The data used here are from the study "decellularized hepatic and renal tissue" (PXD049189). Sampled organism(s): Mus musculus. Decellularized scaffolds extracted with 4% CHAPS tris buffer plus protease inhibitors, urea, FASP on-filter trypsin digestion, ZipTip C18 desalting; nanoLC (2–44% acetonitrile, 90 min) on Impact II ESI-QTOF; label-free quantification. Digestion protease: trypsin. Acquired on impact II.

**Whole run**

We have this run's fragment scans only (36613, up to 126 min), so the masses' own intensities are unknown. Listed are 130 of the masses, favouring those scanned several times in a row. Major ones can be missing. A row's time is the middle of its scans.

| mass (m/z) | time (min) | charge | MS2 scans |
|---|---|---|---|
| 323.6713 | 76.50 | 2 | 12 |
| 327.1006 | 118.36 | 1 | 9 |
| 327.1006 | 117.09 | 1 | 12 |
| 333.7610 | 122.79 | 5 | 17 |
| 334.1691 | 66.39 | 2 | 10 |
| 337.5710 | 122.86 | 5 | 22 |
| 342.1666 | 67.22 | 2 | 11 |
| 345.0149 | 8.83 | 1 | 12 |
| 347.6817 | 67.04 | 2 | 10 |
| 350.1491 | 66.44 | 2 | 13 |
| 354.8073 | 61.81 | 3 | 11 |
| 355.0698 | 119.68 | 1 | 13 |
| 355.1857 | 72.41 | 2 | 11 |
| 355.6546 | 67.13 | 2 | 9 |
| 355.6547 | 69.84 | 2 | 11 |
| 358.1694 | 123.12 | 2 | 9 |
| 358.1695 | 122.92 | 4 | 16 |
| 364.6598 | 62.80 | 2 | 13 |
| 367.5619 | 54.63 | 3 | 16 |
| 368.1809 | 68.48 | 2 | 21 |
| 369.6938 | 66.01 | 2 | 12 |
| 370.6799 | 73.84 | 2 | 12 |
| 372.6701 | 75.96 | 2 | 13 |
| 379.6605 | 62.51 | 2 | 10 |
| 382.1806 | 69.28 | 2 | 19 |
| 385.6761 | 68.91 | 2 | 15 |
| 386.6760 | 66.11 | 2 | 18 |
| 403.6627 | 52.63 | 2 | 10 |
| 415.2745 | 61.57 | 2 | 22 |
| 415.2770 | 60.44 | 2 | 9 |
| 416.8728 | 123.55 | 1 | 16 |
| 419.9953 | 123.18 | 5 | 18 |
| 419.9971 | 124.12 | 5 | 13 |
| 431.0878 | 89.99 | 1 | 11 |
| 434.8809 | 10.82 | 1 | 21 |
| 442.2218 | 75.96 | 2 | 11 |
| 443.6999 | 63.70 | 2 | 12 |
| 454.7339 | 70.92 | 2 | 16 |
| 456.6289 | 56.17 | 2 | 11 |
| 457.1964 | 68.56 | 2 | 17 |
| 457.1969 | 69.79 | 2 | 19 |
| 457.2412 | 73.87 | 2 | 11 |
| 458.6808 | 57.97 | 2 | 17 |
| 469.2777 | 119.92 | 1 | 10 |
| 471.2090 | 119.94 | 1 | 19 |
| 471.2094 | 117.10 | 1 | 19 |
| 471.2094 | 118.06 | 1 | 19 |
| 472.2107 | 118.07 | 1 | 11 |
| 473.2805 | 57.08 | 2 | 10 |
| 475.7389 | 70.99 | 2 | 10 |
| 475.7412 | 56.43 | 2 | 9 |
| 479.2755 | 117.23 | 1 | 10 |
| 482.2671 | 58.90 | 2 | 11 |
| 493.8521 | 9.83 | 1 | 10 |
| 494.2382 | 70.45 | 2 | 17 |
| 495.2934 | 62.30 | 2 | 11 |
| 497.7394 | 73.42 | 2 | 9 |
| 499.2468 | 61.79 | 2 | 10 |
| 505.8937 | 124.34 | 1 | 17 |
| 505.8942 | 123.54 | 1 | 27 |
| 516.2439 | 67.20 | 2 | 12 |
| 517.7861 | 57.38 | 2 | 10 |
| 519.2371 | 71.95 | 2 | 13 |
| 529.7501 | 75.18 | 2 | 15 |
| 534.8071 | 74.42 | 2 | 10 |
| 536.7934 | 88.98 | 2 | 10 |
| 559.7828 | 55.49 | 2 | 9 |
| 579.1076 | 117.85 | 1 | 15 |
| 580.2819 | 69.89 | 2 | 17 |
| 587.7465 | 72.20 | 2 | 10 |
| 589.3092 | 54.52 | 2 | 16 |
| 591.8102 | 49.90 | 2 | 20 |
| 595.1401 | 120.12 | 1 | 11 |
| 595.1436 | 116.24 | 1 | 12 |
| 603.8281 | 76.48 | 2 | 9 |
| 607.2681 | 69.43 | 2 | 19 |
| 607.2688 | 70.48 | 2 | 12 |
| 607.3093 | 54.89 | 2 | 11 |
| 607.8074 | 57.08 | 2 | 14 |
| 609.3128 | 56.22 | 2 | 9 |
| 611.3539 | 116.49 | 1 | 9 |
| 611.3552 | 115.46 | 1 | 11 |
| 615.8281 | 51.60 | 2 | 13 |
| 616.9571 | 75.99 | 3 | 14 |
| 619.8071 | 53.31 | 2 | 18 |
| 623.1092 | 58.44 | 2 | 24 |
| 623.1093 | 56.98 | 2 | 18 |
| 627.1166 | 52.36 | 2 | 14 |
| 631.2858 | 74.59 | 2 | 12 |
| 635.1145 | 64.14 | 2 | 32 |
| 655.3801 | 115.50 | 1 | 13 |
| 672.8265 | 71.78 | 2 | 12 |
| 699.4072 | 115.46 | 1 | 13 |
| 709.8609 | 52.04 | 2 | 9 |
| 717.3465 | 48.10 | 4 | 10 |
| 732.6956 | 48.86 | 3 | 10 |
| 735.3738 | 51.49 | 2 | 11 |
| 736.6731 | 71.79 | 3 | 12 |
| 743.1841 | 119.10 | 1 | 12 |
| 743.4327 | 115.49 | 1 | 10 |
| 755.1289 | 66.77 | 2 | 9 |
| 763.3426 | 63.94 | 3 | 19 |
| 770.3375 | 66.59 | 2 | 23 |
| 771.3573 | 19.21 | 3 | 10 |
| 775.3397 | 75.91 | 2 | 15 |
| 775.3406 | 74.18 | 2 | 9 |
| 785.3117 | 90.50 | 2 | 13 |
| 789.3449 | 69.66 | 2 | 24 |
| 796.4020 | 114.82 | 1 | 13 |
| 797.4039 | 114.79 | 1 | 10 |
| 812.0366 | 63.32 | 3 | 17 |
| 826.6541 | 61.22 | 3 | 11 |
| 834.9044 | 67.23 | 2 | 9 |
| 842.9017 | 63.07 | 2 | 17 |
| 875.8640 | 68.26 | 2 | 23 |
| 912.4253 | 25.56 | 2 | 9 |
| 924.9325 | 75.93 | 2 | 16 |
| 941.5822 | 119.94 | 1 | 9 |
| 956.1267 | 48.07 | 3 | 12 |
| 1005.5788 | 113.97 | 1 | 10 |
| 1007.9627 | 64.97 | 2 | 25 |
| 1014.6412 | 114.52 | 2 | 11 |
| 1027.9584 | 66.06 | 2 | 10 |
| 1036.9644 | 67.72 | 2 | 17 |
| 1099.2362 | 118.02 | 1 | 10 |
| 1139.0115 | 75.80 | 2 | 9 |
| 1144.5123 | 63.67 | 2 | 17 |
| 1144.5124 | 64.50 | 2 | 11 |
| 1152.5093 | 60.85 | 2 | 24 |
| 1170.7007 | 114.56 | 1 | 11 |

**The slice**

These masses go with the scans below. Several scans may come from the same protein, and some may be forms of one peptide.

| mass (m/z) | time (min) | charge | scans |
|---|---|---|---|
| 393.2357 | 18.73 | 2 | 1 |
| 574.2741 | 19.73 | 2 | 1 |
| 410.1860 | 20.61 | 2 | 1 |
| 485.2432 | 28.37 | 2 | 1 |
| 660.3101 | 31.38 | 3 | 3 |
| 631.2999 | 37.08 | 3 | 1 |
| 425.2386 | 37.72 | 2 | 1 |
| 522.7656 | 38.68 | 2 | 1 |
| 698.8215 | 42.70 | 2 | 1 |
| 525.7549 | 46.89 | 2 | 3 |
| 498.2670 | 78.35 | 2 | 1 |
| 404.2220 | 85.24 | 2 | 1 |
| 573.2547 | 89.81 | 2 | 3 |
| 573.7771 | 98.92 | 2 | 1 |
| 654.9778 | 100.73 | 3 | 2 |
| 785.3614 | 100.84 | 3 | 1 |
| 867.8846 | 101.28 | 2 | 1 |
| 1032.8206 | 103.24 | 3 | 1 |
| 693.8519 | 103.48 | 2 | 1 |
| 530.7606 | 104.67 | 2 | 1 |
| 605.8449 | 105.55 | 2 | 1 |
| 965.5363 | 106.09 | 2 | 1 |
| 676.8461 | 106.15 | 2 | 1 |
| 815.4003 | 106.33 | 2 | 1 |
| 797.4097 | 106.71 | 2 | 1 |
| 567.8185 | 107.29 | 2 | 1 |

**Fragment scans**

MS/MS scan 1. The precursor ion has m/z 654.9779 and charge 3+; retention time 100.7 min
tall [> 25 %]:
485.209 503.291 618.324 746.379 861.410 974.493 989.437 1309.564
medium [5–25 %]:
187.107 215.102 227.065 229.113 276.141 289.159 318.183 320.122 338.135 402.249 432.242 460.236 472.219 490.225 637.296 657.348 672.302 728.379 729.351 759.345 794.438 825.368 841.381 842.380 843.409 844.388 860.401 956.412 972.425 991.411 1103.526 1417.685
Fragment ions: y2+ +NR = 289.16, y3+ +I = 402.25, y4+ +T = 503.29, y5+ +D = 618.32, y6+ +Q = 746.38, y7+ +D = 861.41, y8+ +I = 974.49, y9+ +E = 1103.53, b4+ = 460.24, b6+ +PD = 672.30, b7+ +S = 759.35, b8+ +T = 860.40, b9+ +E = 989.44, y6-H2O+ = 728.38, y6-NH3+ = 729.35, y7-H2O+ = 843.41, y7-NH3+ = 844.39, y11-H2O++ = 637.30, b8-H2O+ = 842.38, b9-NH3+ = 972.43, a3+ = 276.14, a4+ = 432.24
Suggested sequence: ATMRPDSTEIDQDTINR
Certainty: 0.99
From: Collagen alpha-2(VI) chain (Col6a2, Q02788)

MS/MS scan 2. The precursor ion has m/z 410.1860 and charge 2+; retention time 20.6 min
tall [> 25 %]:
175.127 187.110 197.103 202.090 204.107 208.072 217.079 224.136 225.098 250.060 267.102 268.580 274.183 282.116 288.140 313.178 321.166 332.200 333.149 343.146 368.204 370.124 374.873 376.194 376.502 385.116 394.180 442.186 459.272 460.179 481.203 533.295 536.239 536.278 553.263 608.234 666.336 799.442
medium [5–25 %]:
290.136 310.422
Fragment ions: no assignments
Suggested sequence: no confident match

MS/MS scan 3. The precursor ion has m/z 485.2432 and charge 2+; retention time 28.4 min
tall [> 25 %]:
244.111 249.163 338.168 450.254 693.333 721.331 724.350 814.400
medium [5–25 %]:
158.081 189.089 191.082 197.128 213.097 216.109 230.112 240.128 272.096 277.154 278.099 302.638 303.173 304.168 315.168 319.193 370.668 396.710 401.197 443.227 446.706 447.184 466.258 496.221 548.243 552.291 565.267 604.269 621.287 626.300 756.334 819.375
Fragment ions: y2+ +QR = 303.17, y3+ +F = 450.25, y4+ +D = 565.27, y5+ +Q = 693.33, b2+ +YI = 277.15, y4-NH3+ = 548.24, y5-H2O++ = 338.17, a2+ = 249.16
Suggested sequence: YIQDFQR
Certainty: 0.45
Close rivals: YLQDFQR, 0.45
Mass alone cannot separate the I and L versions.
From: Nucleolar transcription factor 1 (Ubtf, P25976) (or a close relative)

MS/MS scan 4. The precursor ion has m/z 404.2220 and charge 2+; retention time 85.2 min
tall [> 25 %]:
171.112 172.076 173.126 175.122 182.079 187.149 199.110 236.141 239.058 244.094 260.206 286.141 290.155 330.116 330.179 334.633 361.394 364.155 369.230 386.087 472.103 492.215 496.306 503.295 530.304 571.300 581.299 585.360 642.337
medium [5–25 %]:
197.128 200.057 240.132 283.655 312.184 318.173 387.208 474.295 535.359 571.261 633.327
Fragment ions: no assignments
Suggested sequence: unknown

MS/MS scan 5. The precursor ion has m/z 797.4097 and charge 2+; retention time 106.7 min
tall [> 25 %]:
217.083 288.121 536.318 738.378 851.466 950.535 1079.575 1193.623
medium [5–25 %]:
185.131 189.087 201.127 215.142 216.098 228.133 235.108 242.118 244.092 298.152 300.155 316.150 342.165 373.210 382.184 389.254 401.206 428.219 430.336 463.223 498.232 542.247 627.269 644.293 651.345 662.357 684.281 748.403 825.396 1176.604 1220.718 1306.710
Fragment ions: y3+ +ITR = 389.25, y4+ +F = 536.32, y5+ +D = 651.35, y6+ +S = 738.38, y7+ +I = 851.47, y8+ +V = 950.54, y9+ +E = 1079.58, y10+ +N = 1193.62, y11+ +L = 1306.71, b2+ +TD = 217.08, b3+ +A = 288.12, b4+ +L = 401.21, b6+ +NE = 644.29, y10-NH3+ = 1176.60, b6-NH3+ = 627.27, a2+ = 189.09, a4+ = 373.21, int. AL = 185.13, int. IT = 215.14, int. NE-CO = 216.10, int. NE = 244.09, int. DAL = 300.16, int. ISD = 316.15, int. ALNE = 428.22, int. ISDF = 463.22
Suggested sequence: TDALNEVISDFITR
Certainty: 0.99
From: Sterol 26-hydroxylase, mitochondrial (Cyp27a1, Q9DBG1)

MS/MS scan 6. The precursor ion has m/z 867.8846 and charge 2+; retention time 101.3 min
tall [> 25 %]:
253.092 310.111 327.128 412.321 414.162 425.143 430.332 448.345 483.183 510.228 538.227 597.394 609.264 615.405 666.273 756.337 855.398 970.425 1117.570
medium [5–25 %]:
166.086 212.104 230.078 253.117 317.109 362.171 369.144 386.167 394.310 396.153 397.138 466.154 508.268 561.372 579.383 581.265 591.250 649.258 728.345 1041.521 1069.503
Fragment ions: y1+ +F = 166.09, y2+ +S = 253.12, y6+ = 666.27, b2+ +DH = 253.09, b3+ +G = 310.11, b4+ +D = 425.14, b5+ +L = 538.23, b6+ +A = 609.26, b7+ +F = 756.34, b8+ +V = 855.40, b9+ +D = 970.43, b10+ +V = 1069.50, y6-NH3+ = 649.26, b6-H2O+ = 591.25, a5+ = 510.23, a6+ = 581.27, int. PN = 212.10, int. ND = 230.08, int. NDS = 317.11, int. PND = 327.13, int. FVD = 362.17, int. PNDS = 414.16
Suggested sequence: DHGDLAFVDVPNDSSF
Certainty: 0.99
From: Arginase-1 (Arg1, Q61176)

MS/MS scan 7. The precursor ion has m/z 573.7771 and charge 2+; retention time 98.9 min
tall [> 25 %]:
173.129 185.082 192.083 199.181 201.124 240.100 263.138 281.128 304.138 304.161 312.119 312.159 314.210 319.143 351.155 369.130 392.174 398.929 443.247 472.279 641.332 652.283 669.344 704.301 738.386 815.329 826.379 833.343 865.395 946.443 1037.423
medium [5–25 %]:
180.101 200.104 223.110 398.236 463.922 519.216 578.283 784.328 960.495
Fragment ions: y2+ +HY = 319.14, y4+ +EA = 519.22, y6+ +GQ = 704.30, y7+ +E = 833.34, y8+ +L = 946.44, b2+ +SL = 201.12, b3+ +L = 314.21, b4+ +E = 443.25, y7-H2O+ = 815.33, a2+ = 173.13
Suggested sequence: SLLEGQEAHY
Certainty: 0.99
From: Keratin, type I cytoskeletal 19 (Krt19, P19001) (or a close relative)

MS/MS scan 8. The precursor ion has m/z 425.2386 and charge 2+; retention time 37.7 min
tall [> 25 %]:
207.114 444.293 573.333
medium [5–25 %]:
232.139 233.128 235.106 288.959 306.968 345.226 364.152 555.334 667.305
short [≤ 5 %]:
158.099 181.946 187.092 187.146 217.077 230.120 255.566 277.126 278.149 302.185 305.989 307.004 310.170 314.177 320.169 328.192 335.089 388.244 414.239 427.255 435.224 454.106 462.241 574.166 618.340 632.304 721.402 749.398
Fragment ions: no assignments
Suggested sequence: none found

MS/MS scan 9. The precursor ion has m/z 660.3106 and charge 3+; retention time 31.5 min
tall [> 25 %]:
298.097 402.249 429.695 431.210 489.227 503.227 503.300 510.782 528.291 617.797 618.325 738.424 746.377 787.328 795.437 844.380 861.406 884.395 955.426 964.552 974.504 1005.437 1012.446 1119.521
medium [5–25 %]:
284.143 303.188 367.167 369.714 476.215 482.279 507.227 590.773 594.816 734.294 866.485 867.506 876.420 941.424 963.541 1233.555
Against scan 1, the neutral mass is about 16.00 Da heavier. Recurring here: scan 1's y3+, y4+, y5+, y6+, y7+ and y8+. Shifted by that mass: that scan's b9+ to 1005.44.
Fragment ions: y3+ +INR = 402.25, y4+ +T = 503.30, y5+ +D = 618.33, y6+ +Q = 746.38, y7+ +D = 861.41, y7++ = 431.21, y8+ +I = 974.50, b9+ = 1005.44, b9++ = 503.23, b11+ +ID = 1233.56, y7-NH3+ = 844.38, b8-H2O++ = 429.70
Suggested sequence: ATM(+15.99)RPDSTEIDQDTINR
Certainty: 0.55
Close rivals: ATMRP(+15.99)DSTEIDQDTINR, 0.35
Same sequence; the site is what is uncertain.
From: Collagen alpha-2(VI) chain (Col6a2, Q02788)

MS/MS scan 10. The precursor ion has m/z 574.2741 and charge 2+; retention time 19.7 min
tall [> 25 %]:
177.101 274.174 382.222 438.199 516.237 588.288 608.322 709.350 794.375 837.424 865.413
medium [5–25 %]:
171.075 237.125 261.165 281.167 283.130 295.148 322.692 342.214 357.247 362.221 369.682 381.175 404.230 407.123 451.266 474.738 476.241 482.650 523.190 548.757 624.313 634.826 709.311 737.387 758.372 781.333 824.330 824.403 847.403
Fragment ions: y2+ +TY = 283.13, b3+ +RPQ = 382.22, b5+ +PE = 608.32, b7+ +EG = 794.38, b8+ +A = 865.41, b8-H2O+ = 847.40, b9-H2O++ = 474.74, a8+ = 837.42
Suggested sequence: RPQPEEGATY
Certainty: 0.50
From: Cytosolic 10-formyltetrahydrofolate dehydrogenase (Aldh1l1, Q8R0Y6), if the peptide is right

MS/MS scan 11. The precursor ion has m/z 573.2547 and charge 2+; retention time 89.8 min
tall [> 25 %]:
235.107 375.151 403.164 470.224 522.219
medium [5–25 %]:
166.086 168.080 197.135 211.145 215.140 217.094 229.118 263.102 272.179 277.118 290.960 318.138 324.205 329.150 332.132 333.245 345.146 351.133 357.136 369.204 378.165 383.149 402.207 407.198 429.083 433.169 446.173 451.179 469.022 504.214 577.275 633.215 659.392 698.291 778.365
Fragment ions: y1+ +F = 166.09, b2+ +DF = 263.10, b5+ +SAT = 522.22, y2-H2O+ = 277.12, y3-H2O+ = 378.17, y7-H2O+ = 778.37, b4-H2O+ = 403.16, b5-H2O+ = 504.21, a2+ = 235.11, int. SATD = 375.15
Suggested sequence: DFSATDLTEF
Certainty: 0.60
From: 3-ketoacyl-CoA thiolase, mitochondrial (Acaa2, Q8BWT1), if the peptide is right

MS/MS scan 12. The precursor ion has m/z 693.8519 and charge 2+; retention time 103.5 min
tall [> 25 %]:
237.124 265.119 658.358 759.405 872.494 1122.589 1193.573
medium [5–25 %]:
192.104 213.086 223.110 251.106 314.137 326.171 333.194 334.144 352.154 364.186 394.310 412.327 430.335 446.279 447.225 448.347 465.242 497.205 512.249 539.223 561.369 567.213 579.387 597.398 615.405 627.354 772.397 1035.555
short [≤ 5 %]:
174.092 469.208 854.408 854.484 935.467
Fragment ions: y2+ +WK = 333.19, y3+ +L = 446.28, y5+ +PD = 658.36, y6+ +T = 759.41, y7+ +L = 872.49, y8+ +Y = 1035.56, y9+ +S = 1122.59, b2+ +TY = 265.12, b3+ +S = 352.15, y7-H2O+ = 854.48, b3-H2O+ = 334.14, b4-H2O+ = 497.21, a2+ = 237.12, int. PD = 213.09, int. YS-CO = 223.11, int. YS = 251.11, int. TPD = 314.14, int. PDL = 326.17, int. SYL = 364.19, int. PDLW = 512.25
Suggested sequence: TYSYLTPDLWK
Certainty: 0.99
From: Small ribosomal subunit protein uS5 (Rps2, P25444)

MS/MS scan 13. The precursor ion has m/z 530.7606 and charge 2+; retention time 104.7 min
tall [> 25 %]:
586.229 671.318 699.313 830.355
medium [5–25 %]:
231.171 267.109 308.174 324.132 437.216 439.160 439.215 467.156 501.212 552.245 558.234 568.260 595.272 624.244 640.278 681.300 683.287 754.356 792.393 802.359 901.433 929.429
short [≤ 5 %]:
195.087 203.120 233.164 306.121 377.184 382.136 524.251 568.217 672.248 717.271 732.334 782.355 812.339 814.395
Fragment ions: y2+ +VL = 231.17, b5+ = 586.23, b6+ +I = 699.31, b7+ +M = 830.36, b8+ +V = 929.43, b5-H2O+ = 568.22, b6-H2O+ = 681.30, b7-H2O+ = 812.34, a5+ = 558.23, a6+ = 671.32, a7+ = 802.36, a8+ = 901.43, int. HG = 195.09, int. EH = 267.11, int. EHG-H2O = 306.12, int. HGI = 308.17, int. EHG = 324.13, int. DEH = 382.14, int. EHGI = 437.22, int. DEHG = 439.16, int. HGIM = 439.22
Suggested sequence: FDEHGIMVL
Certainty: 0.95
From: Carbamoyl-phosphate synthase [ammonia], mitochondrial (Cps1, Q8C196)

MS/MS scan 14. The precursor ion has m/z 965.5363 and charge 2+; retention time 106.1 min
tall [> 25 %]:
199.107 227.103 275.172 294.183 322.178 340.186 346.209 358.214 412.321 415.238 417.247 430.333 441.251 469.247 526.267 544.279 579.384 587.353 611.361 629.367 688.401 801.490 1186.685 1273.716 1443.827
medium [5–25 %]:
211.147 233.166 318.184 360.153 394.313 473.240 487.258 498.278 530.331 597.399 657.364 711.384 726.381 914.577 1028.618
Fragment ions: y3+ +GAK = 275.17, y4+ +A = 346.21, y5+ +A = 417.25, y6+ +L = 530.33, y7+ +G = 587.35, y8+ +T = 688.40, y9+ +I = 801.49, y10+ +I = 914.58, y11+ +N = 1028.62, y13+ +TG = 1186.69, y14+ +S = 1273.72, y16+ +GI = 1443.83, b2+ +EP = 227.10, b3+ +L = 340.19, b4+ +F = 487.26, b5+ +G = 544.28, b6+ +I = 657.36, b3-H2O+ = 322.18, b4-H2O+ = 469.25, b5-H2O+ = 526.27, b7-H2O+ = 726.38, a2+ = 199.11, a6+ = 629.37, int. PL = 211.15, int. LFG = 318.18, int. PLF = 358.21, int. STGN = 360.15, int. PLFG = 415.24
Suggested sequence: EPLFGISTGNIITGLAAGAK
Certainty: 0.99
From: Carbamoyl-phosphate synthase [ammonia], mitochondrial (Cps1, Q8C196)

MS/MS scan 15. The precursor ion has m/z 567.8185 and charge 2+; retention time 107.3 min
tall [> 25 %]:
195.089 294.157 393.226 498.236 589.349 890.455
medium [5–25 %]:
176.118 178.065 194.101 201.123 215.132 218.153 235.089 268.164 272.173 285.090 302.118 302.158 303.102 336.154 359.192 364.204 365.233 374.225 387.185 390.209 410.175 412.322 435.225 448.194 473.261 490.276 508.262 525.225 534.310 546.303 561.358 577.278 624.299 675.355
Fragment ions: b2+ +GH = 195.09, b3+ +V = 294.16, b4+ +V = 393.23, b5+ +P = 490.28, b6+ +V = 589.35, b8+ +WD = 890.46, a4+ = 365.23, int. PVWD = 498.24
Suggested sequence: GHVVPVWDIL
Certainty: 0.98
From: Epiplakin (Eppk1, Q8R0W0)

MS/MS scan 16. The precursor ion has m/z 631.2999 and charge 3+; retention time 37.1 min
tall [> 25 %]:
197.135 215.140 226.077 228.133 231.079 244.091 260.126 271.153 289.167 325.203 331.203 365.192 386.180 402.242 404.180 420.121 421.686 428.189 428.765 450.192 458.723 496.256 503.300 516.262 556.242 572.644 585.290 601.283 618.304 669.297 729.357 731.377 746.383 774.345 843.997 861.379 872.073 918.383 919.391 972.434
Compared with scan 1, this peptide measures about 71.03 Da lighter. Recurring here: that scan's y2+, y3+, y4+ and y6+. Shifted by that mass: scan 1's b6+ to 601.28 (b5+ here), b9+ to 918.38 (b8+ here).
Fragment ions: y2+ +NR = 289.17, y3+ +I = 402.24, y4+ +T = 503.30, y6+ +QD = 746.38, b5+ = 601.28, b8+ +STE = 918.38, y2-H2O+ = 271.15, y6-NH3+ = 729.36, b7-H2O++ = 386.18
Suggested sequence: TMRPDSTEIDQDTINR
Certainty: 0.90
From: Collagen alpha-2(VI) chain (Col6a2, Q02788)

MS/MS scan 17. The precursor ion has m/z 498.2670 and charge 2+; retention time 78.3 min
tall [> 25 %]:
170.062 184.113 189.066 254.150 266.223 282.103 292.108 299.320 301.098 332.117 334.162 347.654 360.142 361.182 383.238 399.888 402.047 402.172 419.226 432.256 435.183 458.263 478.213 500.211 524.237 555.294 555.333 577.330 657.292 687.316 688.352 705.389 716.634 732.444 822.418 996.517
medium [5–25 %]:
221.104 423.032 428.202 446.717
Fragment ions: y5+ = 657.29
Suggested sequence: KPLEESHR
Certainty: 0.60
From: Isoform 2 of Protein RUFY3 (Rufy3, Q9D394-2) (or a close relative), if the peptide is right

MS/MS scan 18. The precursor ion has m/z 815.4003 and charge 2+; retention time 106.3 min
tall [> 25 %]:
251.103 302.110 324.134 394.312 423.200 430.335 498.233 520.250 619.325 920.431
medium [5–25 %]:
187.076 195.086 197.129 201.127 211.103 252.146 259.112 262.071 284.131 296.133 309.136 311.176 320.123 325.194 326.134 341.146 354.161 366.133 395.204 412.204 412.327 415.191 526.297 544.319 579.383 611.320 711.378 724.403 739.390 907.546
Fragment ions: b2+ +GH = 195.09, b3+ +E = 324.13, b4+ +V = 423.20, b5+ +P = 520.25, b6+ +V = 619.33, b8+ +WD = 920.43, y3-NH3+ = 366.13, a3+ = 296.13, a4+ = 395.20, int. PVWD = 498.23, int. PVWDI = 611.32, int. PVWDIL = 724.40
Suggested sequence: GHEVPVWDILTSNY
Certainty: 0.55
From: Epiplakin (Eppk1, Q8R0W0), if the peptide is right

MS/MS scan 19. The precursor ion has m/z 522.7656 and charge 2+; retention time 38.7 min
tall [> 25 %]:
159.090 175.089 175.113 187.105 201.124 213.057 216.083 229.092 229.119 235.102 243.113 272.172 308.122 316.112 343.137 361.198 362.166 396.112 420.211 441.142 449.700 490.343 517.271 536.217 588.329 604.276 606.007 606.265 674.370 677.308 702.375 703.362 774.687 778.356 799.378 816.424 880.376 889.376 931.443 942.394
Fragment ions: y2+ +WR = 361.20, y4+ +NL = 588.33, y5+ +N = 702.38, y6+ +N = 816.42, y7+ +D = 931.44, b2+ +LD = 229.12, y6-NH3+ = 799.38, a2+ = 201.12, int. NNN = 343.14, W immonium = 159.09
Suggested sequence: LDNNNLWR
Certainty: 0.99
From: Amine oxidase [flavin-containing] B (Maob, Q8BW75)

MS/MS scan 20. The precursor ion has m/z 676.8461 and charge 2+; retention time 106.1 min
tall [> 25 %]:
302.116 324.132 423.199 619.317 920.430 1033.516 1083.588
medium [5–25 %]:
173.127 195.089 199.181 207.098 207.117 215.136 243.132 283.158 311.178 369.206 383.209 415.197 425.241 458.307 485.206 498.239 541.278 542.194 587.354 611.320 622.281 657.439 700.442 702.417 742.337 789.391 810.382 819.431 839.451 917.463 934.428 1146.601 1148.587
Fragment ions: y2+ +TS = 207.10, b2+ +GH = 195.09, b3+ +E = 324.13, b4+ +V = 423.20, b6+ +PV = 619.32, b8+ +WD = 920.43, b9+ +I = 1033.52, b10+ +L = 1146.60, int. WD = 302.12, int. PVW = 383.21, int. WDI = 415.20, int. EVPV = 425.24, int. PVWD = 498.24, int. PVWDI = 611.32
Suggested sequence: GHEVPVWDILTS
Certainty: 0.99
From: Epiplakin (Eppk1, Q8R0W0)

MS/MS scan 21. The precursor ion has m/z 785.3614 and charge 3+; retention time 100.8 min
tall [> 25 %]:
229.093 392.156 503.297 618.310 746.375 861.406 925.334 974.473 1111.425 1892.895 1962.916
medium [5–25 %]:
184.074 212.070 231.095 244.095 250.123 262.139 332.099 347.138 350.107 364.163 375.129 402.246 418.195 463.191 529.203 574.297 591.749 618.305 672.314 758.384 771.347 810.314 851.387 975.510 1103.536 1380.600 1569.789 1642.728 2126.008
Compared with scan 1, this peptide measures about 391.15 Da heavier. Recurring here: scan 1's y3+, y4+, y5+, y6+, y7+, y8+ and y9+. Shifted by that mass: scan 1's b4+ to 851.39 (b7+ here), b9+ to 1380.60 (b12+ here).
Fragment ions: y3+ +INR = 402.25, y4+ +T = 503.30, y5+ +D = 618.31, y6+ +Q = 746.38, y7+ +D = 861.41, y8+ +I = 974.47, y9+ +E = 1103.54, y17+ = 1962.92, y18+ +Y = 2126.01, b2+ +NN = 229.09, b3+ +Y = 392.16, b4+ +A = 463.19, b7+ +TMR = 851.39, b12+ = 1380.60, b2-NH3+ = 212.07, b3-NH3+ = 375.13, a3+ = 364.16, int. TE = 231.10, int. DQ = 244.10
Suggested sequence: NNYATMRPDSTEIDQDTINR
Certainty: 0.99
From: Collagen alpha-2(VI) chain (Col6a2, Q02788)

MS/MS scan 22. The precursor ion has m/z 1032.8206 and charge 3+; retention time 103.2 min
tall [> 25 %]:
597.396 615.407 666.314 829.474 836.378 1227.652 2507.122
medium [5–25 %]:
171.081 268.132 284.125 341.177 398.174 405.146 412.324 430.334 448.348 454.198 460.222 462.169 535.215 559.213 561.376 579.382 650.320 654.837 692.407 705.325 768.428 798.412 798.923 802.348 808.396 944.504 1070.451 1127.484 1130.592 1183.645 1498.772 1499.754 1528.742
Fragment ions: y6+ = 692.41, y7+ +H = 829.47, y8+ +D = 944.50, y10+ +SV = 1130.59, y11+ +P = 1227.65, y14+ +P(+15.99)GT = 1498.77, y15++ +P = 798.41, int. P(+15.99)GP = 268.13, int. P(+15.99)GP(+15.99) = 284.13, int. P(+15.99)GSM(+15.99) = 405.15, int. P(+15.99)GP(+15.99)P(+15.99)G = 454.20, int. P(+15.99)GSM(+15.99)G = 462.17
Suggested sequence: GFP(+15.99)GP(+15.99)P(+15.99)GPDGLP(+15.99)GSM(+15.99)GPP(+15.99)GTPSVDHGFLVTR
Certainty: 0.15
Close rivals: GFP(+15.99)GPP(+15.99)GP(+15.99)DGLP(+15.99)GSM(+15.99)GPP(+15.99)GTPSVDHGFLVTR, 0.15; GFP(+15.99)GP(+15.99)P(+15.99)GP(+15.99)DGLP(+15.99)GSMGPP(+15.99)GTPSVDHGFLVTR, 0.10
Same sequence; the site is what is uncertain.
From: Collagen alpha-1(IV) chain (Col4a1, P02463), if the peptide is right

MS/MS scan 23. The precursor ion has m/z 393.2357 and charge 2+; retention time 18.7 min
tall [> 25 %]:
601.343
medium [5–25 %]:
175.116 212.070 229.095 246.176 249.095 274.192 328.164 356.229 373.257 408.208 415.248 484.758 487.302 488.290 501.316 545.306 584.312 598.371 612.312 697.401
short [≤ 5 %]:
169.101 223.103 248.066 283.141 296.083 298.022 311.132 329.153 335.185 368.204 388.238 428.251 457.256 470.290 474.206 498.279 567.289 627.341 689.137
Fragment ions: y1+ +R = 175.12, y2+ +V = 274.19, y3+ +V = 373.26, y4+ +N = 487.30, y5+ +N = 601.34, y3-NH3+ = 356.23, y5-NH3+ = 584.31, y6-NH3+ = 697.40, int. NN = 229.10, int. NNV = 328.16
Suggested sequence: AINNVVR
Certainty: 0.99
From: Collagen alpha-2(VI) chain (Col6a2, Q02788)

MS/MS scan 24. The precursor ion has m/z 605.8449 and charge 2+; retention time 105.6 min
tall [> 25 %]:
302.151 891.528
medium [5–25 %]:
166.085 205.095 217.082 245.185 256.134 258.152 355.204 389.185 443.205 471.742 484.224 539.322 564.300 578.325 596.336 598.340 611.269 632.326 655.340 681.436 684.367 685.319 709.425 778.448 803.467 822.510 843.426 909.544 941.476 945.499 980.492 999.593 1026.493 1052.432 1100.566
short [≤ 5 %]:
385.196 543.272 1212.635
Fragment ions: y1+ +W = 205.10, y2+ +P = 302.15, y3+ +S = 389.19, b4+ = 355.20, b6+ +IA = 539.32, b7+ +G = 596.34, b8+ +L = 709.43, b9+ +I = 822.51, b10+ +S = 909.54, b7-H2O+ = 578.33, b10-H2O+ = 891.53, a8+ = 681.44
Suggested sequence: TPVGIAGLISPW
Certainty: 0.99
From: 2-aminomuconic semialdehyde dehydrogenase (Aldh8a1, Q8BH00)

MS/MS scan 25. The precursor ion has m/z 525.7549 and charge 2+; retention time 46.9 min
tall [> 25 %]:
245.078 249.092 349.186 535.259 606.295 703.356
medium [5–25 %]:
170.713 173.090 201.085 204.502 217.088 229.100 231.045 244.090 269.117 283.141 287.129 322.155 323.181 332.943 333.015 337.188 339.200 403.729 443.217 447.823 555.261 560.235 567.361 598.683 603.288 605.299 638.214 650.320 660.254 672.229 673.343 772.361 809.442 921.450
Fragment ions: y4+ = 535.26, y5+ +A = 606.30, y6+ +P = 703.36, y8+ +AF = 921.45, b2+ +EA = 201.09, a2+ = 173.09
Suggested sequence: EAFPAWSSR
Certainty: 0.99
From: 2-aminomuconic semialdehyde dehydrogenase (Aldh8a1, Q8BH00)

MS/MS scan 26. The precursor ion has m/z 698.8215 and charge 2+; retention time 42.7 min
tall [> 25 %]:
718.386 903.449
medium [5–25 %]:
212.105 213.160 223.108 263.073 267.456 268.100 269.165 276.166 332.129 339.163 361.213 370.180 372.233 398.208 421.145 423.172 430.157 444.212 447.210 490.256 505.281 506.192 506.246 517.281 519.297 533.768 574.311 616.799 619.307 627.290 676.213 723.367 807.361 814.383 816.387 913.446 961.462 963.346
Fragment ions: y5+ = 619.31, y6+ +V = 718.39, y8+ +GQ = 903.45, y9++ +Y = 533.77, int. QVSE = 444.21
Suggested sequence: DNTYGQVSEDLR
Certainty: 0.70
From: Fibrinogen alpha chain (Fga, E9PV24), if the peptide is right

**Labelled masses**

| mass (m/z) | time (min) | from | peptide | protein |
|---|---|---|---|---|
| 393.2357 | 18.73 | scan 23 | AINNVVR | Col6a2 |
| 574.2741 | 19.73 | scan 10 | RPQPEEGATY (uncertain) | Aldh1l1, if the peptide is right |
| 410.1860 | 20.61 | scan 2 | no label | - |
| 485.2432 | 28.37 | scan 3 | YIQDFQR (I or L uncertain) | Ubtf (or a close relative) |
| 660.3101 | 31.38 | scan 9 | ATM(+15.99)RPDSTEIDQDTINR (site uncertain) | Col6a2 |
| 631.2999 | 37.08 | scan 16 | TMRPDSTEIDQDTINR | Col6a2 |
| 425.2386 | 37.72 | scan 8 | no label | - |
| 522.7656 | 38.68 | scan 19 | LDNNNLWR | Maob |
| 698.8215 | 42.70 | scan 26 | DNTYGQVSEDLR (uncertain) | Fga, if the peptide is right |
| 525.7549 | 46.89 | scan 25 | EAFPAWSSR | Aldh8a1 |
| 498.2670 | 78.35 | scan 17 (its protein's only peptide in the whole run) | KPLEESHR (uncertain) | Rufy3 (or a close relative), if the peptide is right (rests on one peptide) |
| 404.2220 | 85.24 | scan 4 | no label | - |
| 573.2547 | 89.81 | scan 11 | DFSATDLTEF (uncertain) | Acaa2, if the peptide is right |
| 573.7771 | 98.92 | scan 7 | SLLEGQEAHY | Krt19 (or a close relative) |
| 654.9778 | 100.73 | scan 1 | ATMRPDSTEIDQDTINR | Col6a2 |
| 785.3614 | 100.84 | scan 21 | NNYATMRPDSTEIDQDTINR | Col6a2 |
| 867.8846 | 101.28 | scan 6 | DHGDLAFVDVPNDSSF | Arg1 |
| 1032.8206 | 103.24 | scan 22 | GFP(+15.99)GP(+15.99)P(+15.99)GPDGLP(+15.99)GSM(+15.99)GPP(+15.99)GTPSVDHGFLVTR (only a guess) | Col4a1, if the peptide is right |
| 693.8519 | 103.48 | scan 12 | TYSYLTPDLWK | Rps2 |
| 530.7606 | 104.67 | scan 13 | FDEHGIMVL | Cps1 |
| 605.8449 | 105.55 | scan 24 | TPVGIAGLISPW | Aldh8a1 |
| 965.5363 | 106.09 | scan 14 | EPLFGISTGNIITGLAAGAK | Cps1 |
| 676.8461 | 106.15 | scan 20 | GHEVPVWDILTS | Eppk1 |
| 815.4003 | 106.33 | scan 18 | GHEVPVWDILTSNY (uncertain) | Eppk1, if the peptide is right |
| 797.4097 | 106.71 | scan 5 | TDALNEVISDFITR | Cyp27a1 |
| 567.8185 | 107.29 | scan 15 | GHVVPVWDIL | Eppk1 |

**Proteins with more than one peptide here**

- Scans 1, 9, 16, 21 and 23: 4 peptides of Collagen alpha-2(VI) chain (Col6a2, Q02788). These scans cover residues 229-248 and 939-945 of its 1034 residues.
- Scans 13 and 14: 2 peptides of Carbamoyl-phosphate synthase [ammonia], mitochondrial (Cps1, Q8C196). These scans cover residues 288-307 and 971-979 of its 1500 residues.
- Scans 15 and 20: 2 peptides of Epiplakin (Eppk1, Q8R0W0). These scans cover residues 2531-2542 and 6136-6145 of its 6548 residues. Scan 18 may belong here too.
- Scans 24 and 25: 2 peptides of 2-aminomuconic semialdehyde dehydrogenase (Aldh8a1, Q8BH00). These scans cover residues 56-64 and 143-154 of its 487 residues.